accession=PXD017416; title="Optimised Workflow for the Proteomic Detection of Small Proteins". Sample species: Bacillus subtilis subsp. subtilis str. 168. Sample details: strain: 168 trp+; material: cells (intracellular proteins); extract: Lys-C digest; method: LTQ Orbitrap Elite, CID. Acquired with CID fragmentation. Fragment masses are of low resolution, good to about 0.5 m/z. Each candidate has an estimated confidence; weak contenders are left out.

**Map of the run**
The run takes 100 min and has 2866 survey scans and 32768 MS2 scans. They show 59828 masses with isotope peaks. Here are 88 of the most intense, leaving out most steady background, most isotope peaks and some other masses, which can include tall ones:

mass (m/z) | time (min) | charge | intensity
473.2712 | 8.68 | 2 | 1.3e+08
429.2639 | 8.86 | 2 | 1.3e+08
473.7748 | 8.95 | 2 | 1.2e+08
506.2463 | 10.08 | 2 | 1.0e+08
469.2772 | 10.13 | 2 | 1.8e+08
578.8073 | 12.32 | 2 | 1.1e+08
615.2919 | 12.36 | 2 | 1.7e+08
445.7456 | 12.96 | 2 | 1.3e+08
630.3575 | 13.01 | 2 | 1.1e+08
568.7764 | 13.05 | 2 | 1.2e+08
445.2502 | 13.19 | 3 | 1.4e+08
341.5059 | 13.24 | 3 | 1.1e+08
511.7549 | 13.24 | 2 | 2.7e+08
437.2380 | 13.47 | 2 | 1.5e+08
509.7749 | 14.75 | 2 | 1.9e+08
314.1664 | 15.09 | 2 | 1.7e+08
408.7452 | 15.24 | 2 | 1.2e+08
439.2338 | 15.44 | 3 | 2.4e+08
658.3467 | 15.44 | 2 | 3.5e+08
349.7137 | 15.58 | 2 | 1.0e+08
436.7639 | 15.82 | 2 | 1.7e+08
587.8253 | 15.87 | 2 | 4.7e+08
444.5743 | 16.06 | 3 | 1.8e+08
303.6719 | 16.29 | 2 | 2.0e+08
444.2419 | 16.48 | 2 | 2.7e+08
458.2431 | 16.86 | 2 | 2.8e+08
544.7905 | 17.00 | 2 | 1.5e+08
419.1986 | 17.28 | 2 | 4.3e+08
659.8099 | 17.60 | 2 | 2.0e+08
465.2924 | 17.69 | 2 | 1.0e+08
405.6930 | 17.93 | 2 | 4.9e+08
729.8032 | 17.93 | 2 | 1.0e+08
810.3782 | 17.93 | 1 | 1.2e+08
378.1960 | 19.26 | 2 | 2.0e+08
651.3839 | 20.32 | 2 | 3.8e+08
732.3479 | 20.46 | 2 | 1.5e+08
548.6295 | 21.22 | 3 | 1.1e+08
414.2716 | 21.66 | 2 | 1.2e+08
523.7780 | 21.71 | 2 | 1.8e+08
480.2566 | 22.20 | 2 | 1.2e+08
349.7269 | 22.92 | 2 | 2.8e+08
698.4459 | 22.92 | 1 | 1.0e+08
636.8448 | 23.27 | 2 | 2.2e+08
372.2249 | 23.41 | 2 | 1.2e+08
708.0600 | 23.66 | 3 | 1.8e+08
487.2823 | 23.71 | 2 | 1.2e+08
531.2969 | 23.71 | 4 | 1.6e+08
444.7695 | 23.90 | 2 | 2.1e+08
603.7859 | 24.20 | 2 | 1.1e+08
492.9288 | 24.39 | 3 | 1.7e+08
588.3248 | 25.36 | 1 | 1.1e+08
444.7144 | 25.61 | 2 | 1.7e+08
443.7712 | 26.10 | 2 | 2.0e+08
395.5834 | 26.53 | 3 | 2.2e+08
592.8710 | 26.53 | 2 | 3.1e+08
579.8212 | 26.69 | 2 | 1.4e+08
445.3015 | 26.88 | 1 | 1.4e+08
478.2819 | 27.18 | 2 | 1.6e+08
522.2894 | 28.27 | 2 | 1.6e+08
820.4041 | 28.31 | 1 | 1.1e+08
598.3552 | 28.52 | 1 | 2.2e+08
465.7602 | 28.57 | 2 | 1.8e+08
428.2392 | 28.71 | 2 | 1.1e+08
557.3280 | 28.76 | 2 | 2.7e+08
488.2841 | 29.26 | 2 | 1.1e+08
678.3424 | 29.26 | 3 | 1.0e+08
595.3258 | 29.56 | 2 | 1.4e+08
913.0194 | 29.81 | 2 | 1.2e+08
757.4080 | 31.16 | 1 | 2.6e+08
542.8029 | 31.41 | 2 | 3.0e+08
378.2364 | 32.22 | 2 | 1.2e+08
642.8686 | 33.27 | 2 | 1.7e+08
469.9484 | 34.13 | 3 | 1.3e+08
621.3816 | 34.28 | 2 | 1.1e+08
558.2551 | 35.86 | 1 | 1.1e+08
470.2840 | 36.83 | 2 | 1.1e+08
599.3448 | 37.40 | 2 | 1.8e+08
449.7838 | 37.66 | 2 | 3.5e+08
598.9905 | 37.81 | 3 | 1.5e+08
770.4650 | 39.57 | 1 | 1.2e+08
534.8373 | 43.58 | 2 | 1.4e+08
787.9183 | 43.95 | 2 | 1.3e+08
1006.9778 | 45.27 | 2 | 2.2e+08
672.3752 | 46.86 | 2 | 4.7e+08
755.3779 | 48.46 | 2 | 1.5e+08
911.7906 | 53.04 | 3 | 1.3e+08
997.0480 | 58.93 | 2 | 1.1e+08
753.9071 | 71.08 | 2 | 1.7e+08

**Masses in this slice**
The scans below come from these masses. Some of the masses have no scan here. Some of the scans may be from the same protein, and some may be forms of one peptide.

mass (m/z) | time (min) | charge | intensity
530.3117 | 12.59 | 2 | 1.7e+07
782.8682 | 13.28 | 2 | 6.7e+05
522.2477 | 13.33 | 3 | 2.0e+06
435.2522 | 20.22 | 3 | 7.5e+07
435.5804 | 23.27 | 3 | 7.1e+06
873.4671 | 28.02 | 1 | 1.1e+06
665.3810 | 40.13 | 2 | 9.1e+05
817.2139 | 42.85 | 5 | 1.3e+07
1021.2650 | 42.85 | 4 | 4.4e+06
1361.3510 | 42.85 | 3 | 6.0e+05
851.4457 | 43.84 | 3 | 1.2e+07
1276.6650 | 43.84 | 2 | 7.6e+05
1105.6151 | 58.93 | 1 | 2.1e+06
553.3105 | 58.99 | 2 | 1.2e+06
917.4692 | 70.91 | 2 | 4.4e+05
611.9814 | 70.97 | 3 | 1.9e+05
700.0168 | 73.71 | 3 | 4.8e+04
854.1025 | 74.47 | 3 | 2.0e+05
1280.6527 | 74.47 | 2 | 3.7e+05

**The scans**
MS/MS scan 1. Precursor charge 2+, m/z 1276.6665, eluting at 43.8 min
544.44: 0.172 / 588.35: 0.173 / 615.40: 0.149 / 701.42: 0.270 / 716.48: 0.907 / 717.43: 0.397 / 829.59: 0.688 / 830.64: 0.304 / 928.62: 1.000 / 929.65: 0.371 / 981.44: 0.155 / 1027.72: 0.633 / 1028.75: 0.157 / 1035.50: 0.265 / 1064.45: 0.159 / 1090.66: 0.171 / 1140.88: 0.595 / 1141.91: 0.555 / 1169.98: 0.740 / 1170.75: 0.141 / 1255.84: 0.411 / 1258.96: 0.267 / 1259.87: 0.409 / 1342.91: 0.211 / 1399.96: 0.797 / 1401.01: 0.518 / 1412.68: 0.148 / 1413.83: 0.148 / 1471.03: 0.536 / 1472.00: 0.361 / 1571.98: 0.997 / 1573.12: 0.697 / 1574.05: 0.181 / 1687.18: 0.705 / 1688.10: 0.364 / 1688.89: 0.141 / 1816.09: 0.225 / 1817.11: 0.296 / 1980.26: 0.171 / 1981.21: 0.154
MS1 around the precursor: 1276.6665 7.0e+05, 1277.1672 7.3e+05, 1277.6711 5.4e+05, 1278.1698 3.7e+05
Interpreted peaks:
mz,ion
544.44,y5
615.40,y6
716.48,y7
829.59,y8
928.62,y9
1027.72,y10
1140.88,y11
1255.84,y12
1342.91,y13
1399.96,y14
1471.03,y15
1571.98,y16
1687.18,y17
1816.09,y18
1090.66,y21++
1169.98,y23++
981.44,b9
1412.68,b14
1064.45,b10-H2O
717.43,y7 iso1
830.64,y8 iso1
929.65,y9 iso1
1028.75,y10 iso1
1401.01,y14 iso1
1413.83,b14 iso1
1472.00,y15 iso1
1573.12,y16 iso1
1688.10,y17 iso1
1817.11,y18 iso1
Candidates, best first:
#1 ITGTSNYEDTAGSDIVVITAGIARK, probability 0.99

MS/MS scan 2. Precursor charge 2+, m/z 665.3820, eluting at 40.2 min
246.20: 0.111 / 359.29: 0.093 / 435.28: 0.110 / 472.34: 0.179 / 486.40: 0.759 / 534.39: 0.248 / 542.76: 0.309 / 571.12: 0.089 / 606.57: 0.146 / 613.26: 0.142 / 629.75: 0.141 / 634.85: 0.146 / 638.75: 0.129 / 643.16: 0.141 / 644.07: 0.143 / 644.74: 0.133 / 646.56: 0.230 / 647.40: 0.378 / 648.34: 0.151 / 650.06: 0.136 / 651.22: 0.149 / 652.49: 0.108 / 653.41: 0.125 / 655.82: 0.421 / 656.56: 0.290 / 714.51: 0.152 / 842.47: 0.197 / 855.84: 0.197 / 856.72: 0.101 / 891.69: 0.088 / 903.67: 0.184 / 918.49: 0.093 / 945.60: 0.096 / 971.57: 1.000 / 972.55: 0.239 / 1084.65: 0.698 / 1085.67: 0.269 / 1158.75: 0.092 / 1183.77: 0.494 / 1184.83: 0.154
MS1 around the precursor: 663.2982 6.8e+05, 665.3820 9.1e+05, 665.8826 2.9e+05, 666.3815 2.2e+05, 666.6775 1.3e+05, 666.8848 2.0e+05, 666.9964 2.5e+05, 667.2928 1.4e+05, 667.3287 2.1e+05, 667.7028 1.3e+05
Interpreted peaks:
mz,ion
246.20,y2
359.29,y3
903.67,y8
613.26,b5
714.51,b6
842.47,b7
971.57,b8
1084.65,b9
542.76,b9++
1183.77,b10
486.40,b8++ or a4
656.56,precursor-H2O++
972.55,b8 iso1
1085.67,b9 iso1
1184.83,b10 iso1
Candidates, best first:
#1 (+26.02)-IMRSVTQEIVK, probability 0.70

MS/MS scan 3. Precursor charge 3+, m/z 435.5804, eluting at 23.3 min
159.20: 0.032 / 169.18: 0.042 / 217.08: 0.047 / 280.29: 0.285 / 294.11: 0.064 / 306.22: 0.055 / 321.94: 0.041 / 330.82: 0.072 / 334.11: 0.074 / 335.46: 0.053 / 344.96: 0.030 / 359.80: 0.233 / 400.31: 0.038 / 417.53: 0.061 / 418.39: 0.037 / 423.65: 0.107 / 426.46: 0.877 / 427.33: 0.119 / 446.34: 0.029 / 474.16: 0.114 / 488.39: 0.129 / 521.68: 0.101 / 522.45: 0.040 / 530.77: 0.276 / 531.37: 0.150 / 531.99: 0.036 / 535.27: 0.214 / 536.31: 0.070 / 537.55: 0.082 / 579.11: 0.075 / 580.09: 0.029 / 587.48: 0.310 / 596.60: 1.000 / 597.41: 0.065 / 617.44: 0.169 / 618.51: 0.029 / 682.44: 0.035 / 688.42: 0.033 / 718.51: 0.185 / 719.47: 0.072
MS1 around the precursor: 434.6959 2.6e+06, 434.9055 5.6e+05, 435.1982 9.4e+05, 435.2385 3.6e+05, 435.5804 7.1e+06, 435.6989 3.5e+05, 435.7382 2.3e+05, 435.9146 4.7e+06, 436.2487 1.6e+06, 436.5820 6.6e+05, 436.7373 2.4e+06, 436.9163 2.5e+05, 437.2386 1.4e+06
Interpreted peaks:
mz,ion
617.44,y5
718.51,y6
359.80,y6++
596.60,y10++
587.48,b5
688.42,b6
344.96,b6++
474.16,b8++
488.39,y4 or b4
530.77,y9++ or b9++
618.51,y5 iso1
719.47,y6 iso1
Candidates, best first:
#1 IMRSVTQ(+0.98)EIVK, probability 0.98

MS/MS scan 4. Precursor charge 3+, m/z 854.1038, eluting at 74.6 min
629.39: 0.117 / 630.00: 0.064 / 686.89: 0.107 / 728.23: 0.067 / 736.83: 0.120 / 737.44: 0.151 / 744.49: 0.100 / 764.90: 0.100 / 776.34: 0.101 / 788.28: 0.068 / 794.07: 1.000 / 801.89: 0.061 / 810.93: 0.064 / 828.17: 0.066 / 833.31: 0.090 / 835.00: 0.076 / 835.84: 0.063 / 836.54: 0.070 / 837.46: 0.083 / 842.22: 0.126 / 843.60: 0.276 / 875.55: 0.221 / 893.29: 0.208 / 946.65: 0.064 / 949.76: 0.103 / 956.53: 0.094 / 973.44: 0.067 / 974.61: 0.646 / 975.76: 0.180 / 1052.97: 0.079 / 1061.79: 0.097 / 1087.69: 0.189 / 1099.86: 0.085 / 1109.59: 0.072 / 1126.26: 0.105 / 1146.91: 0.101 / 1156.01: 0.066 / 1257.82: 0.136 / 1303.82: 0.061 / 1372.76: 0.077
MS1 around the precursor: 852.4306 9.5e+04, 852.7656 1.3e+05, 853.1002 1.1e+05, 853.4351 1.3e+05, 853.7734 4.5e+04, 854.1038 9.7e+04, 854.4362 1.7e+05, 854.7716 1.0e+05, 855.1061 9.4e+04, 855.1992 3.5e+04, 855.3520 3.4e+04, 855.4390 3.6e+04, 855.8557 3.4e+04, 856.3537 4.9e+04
Interpreted peaks:
mz,ion
744.49,y6
1257.82,y11
629.39,y11++
1372.76,y12
686.89,y12++
737.44,y13++
794.07,y14++
893.29,y16++
949.76,y17++
776.34,b7
974.61,b9
1087.69,b10
1303.82,b12
1126.26,b21++
1146.91,y21-H2O++
956.53,b9-H2O
843.60,y15++ or b16++
875.55,y7 or b8
975.76,b9 iso1
Candidates, best first:
#1 YSPDSIIVVLTN(+0.98)PVDAMTYAVYK, probability 0.98

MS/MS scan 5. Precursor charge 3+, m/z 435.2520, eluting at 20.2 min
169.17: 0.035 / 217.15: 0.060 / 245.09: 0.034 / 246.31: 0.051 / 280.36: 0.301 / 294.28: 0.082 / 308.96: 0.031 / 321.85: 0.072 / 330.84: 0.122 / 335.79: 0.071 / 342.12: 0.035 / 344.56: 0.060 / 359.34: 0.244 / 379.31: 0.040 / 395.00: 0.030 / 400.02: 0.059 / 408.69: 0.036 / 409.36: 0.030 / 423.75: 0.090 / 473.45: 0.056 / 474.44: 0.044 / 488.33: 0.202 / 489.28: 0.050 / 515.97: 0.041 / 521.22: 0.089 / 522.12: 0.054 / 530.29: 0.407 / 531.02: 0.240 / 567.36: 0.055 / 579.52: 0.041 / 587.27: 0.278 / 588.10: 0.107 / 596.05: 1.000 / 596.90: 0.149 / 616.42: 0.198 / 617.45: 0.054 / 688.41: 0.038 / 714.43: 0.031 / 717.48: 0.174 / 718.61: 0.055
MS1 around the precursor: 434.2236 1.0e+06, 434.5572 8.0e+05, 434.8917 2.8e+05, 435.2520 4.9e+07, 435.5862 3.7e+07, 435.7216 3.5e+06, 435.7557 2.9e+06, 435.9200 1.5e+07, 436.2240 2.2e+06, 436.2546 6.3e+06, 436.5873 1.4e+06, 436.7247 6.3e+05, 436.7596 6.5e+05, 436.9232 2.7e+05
Interpreted peaks:
mz,ion
246.31,y2
359.34,y3
616.42,y5
308.96,y5++
717.48,y6
596.05,y10++
245.09,b2
294.28,b5++
688.41,b6
473.45,b8++
579.52,b10++
217.15,a2
488.33,y4 or b4
530.29,y9++ or b9++
617.45,y5 iso1
718.61,y6 iso1
Candidates, best first:
#1 IMRSVTQEIVK, probability 0.99

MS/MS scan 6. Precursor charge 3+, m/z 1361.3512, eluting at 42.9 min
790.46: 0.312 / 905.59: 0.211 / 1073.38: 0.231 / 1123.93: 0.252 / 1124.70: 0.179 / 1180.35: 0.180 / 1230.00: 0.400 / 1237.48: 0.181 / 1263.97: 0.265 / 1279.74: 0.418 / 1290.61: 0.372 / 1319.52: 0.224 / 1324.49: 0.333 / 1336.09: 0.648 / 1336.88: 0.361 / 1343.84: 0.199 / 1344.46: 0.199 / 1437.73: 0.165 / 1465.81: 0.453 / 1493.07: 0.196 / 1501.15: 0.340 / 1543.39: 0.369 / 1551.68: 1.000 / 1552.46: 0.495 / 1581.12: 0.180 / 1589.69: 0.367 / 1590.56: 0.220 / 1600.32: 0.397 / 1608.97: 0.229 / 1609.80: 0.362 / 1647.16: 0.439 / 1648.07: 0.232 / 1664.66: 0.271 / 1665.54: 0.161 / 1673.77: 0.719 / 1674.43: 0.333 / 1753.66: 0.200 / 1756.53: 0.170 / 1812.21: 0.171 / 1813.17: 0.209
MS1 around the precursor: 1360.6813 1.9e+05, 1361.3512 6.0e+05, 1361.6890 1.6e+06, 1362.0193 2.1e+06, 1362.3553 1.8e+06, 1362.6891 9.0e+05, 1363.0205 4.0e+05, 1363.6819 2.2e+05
Interpreted peaks:
mz,ion
790.46,y7
905.59,y8
1073.38,y20++
1123.93,y21++
1180.35,y22++
1230.00,y23++
1336.09,y25++
1501.15,y29++
1551.68,y30++
1608.97,y31++
1673.77,y32++
1812.21,y34++
1237.48,y35+++
1344.46,b27++
1589.69,b31++
1647.16,b32++
Candidates, best first:
#1 ITGTSNYEDTAGSDIVVITAGIARKPGMSRDDLVSTNEK, probability 0.90

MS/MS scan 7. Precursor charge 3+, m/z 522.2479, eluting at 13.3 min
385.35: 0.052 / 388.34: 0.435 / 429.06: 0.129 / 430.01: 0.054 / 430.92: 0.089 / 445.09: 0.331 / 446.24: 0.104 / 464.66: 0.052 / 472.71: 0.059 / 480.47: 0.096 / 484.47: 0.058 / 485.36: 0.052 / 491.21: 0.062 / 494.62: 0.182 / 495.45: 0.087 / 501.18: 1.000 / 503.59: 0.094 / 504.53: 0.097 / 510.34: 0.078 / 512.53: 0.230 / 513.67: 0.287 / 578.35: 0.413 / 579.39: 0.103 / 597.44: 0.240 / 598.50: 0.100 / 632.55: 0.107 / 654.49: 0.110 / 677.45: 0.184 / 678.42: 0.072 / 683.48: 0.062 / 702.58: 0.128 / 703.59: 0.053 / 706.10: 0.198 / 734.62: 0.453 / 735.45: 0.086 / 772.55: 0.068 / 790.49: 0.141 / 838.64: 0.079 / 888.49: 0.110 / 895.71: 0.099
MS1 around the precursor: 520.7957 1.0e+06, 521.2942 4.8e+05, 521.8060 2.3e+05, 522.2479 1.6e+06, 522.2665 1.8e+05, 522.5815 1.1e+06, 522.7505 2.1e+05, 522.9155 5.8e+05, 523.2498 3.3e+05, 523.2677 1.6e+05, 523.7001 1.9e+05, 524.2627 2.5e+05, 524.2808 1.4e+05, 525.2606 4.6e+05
Interpreted peaks:
mz,ion
491.21,y4
578.35,y5
677.45,y6
790.49,y7
632.55,y11++
706.10,y12++
734.62,y13++
388.34,b7++
888.49,b8
445.09,b8++
494.62,b9++
772.55,y7-H2O
579.39,y5 iso1
678.42,y6 iso1
Candidates, best first:
#1 PGM(+15.99)SRDDLVSTNEK, probability 0.99

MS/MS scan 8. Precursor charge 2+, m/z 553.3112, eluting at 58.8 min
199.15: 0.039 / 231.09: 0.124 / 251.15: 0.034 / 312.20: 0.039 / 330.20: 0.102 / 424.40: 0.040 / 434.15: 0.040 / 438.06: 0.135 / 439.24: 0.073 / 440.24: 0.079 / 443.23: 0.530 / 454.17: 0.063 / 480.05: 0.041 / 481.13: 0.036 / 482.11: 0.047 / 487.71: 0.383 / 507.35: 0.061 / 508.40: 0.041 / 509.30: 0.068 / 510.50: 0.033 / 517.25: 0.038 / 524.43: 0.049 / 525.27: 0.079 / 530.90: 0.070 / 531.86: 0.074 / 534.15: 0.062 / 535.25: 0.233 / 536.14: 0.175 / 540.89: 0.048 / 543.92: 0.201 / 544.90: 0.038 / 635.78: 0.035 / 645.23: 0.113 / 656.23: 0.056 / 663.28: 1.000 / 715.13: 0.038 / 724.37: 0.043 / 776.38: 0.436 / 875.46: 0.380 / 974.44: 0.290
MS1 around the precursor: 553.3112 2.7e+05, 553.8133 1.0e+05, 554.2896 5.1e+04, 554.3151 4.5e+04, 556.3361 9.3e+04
Interpreted peaks:
mz,ion
231.09,y2
330.20,y3
443.23,y4
251.15,b2
663.28,b6
776.38,b7
875.46,b8
974.44,b9
312.20,y3-H2O
645.23,b6-H2O
Candidates, best first:
#1 YSPDSIIVVL, probability 0.99

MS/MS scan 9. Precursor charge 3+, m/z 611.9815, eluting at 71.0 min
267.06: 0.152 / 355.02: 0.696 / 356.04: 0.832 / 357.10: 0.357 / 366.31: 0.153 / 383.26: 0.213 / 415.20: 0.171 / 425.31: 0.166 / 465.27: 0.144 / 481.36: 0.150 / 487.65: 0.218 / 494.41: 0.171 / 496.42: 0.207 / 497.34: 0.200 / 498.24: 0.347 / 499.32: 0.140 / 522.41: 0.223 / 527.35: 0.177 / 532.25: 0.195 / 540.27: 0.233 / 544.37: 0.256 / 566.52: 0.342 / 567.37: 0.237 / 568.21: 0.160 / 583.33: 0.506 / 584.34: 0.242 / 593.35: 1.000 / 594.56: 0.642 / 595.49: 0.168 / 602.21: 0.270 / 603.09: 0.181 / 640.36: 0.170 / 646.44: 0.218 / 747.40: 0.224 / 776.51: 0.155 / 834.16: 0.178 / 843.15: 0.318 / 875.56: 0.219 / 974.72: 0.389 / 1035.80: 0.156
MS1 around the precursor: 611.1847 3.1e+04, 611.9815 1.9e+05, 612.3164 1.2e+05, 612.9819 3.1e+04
Compared with scan 8, this peptide measures about 728.31 Da heavier. The peaks in common include scan 8's b7, b8 and b9.
Interpreted peaks:
mz,ion
532.25,y5
646.44,y6
747.40,y7
776.51,b7
875.56,b8
974.72,b9
544.37,b10++
843.15,b16++
834.16,b16-H2O++
Candidates, best first:
#1 YSPDSIIVVLTNPVDAM, probability 0.90

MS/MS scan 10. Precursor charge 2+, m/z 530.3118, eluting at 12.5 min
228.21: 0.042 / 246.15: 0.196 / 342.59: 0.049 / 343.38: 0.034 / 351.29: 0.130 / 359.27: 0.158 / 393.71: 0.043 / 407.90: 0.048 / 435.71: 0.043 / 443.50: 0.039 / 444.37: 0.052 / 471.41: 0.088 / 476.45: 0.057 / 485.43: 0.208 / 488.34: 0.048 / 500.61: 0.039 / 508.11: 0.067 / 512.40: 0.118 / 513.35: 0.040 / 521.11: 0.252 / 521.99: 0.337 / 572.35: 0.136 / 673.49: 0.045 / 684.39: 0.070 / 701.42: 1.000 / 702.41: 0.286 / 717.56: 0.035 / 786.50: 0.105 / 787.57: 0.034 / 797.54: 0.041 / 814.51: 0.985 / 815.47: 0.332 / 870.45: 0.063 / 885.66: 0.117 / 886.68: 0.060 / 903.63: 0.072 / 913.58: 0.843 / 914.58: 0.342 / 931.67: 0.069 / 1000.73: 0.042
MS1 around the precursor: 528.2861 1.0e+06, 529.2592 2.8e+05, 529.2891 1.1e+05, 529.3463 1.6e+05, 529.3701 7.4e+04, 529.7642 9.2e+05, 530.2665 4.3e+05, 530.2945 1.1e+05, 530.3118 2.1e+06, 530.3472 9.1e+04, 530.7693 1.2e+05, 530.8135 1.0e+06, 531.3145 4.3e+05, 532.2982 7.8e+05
Relative to scan 5, this peptide measures about 244.13 Da lighter. Recurring here: that scan's y2 and y6. Shifted by that mass, divided by the ion's charge: scan 5's b6 to 444.37 (b4 here), b8++ to 351.29 (b6++ here).
Interpreted peaks:
mz,ion
246.15,y2
488.34,y4
717.56,y6
903.63,y8
444.37,b4
572.35,b5
701.42,b6
351.29,b6++
814.51,b7
913.58,b8
228.21,y2-H2O
471.41,y4-NH3
684.39,b6-NH3
797.54,b7-NH3
673.49,a6
786.50,a7
359.27,y3 or y6++
885.66,y8-H2O or a8
521.11,precursor-H2O++
702.41,b6 iso1
815.47,b7 iso1
914.58,b8 iso1
Candidates, best first:
#1 RSVTQEIVK, probability 0.99

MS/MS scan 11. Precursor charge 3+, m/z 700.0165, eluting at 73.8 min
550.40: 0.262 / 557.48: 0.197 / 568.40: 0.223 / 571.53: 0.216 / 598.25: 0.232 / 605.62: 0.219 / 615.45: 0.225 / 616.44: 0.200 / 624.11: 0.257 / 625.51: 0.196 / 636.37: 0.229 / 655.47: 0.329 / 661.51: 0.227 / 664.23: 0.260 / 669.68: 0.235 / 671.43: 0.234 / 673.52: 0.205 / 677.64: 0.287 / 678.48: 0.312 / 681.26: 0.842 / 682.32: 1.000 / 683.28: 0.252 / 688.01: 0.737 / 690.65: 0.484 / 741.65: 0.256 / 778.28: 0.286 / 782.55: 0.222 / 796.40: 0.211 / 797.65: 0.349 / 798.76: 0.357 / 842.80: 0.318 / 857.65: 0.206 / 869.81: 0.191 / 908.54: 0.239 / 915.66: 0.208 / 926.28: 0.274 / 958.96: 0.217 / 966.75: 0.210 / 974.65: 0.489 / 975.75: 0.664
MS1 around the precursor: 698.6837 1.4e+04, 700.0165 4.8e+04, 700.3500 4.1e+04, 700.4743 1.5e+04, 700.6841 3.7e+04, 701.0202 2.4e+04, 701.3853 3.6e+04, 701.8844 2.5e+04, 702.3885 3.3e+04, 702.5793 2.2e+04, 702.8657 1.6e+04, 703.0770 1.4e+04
Interpreted peaks:
mz,ion
796.40,y7
550.40,b5
974.65,b9
842.80,b16++
908.54,b17++
958.96,b18++
Candidates, best first:
#1 YSPDSIIVVLTNPVDAMTY, probability 0.35

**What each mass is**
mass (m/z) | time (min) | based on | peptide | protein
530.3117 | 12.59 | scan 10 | RSVTQEIVK | mdh
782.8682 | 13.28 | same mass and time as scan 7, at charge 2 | PGM(+15.99)SRDDLVSTNEK | mdh
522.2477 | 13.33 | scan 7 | PGM(+15.99)SRDDLVSTNEK | mdh
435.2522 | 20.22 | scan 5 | IMRSVTQEIVK | mdh
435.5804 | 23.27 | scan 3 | IMRSVTQ(+0.98)EIVK | mdh
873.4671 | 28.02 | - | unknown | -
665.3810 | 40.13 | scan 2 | (+26.02)-IMRSVTQEIVK (uncertain) | mdh, if the peptide is right
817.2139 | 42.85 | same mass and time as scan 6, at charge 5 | ITGTSNYEDTAGSDIVVITAGIARKPGMSRDDLVSTNEK | mdh
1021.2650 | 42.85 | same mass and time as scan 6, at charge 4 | ITGTSNYEDTAGSDIVVITAGIARKPGMSRDDLVSTNEK | mdh
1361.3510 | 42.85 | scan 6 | ITGTSNYEDTAGSDIVVITAGIARKPGMSRDDLVSTNEK | mdh
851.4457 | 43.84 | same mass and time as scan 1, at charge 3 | ITGTSNYEDTAGSDIVVITAGIARK | mdh
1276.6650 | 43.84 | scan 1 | ITGTSNYEDTAGSDIVVITAGIARK | mdh
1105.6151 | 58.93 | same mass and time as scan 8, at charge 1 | YSPDSIIVVL | mdh
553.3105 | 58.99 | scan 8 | YSPDSIIVVL | mdh
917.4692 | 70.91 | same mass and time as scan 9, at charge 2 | YSPDSIIVVLTNPVDAM | mdh
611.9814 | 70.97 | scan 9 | YSPDSIIVVLTNPVDAM | mdh
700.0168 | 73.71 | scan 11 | YSPDSIIVVLTNPVDAMTY (only a guess) | mdh, if the peptide is right
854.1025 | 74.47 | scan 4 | YSPDSIIVVLTN(+0.98)PVDAMTYAVYK | mdh
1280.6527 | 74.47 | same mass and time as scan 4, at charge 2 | YSPDSIIVVLTN(+0.98)PVDAMTYAVYK | mdh

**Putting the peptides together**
- Scans 1, 3, 4, 5, 6, 7, 8, 9 and 10: 8 peptides of Malate dehydrogenase (mdh, P49814). These scans cover residues 64-136 of its 312 residues. Scans 2 and 11 may belong here too.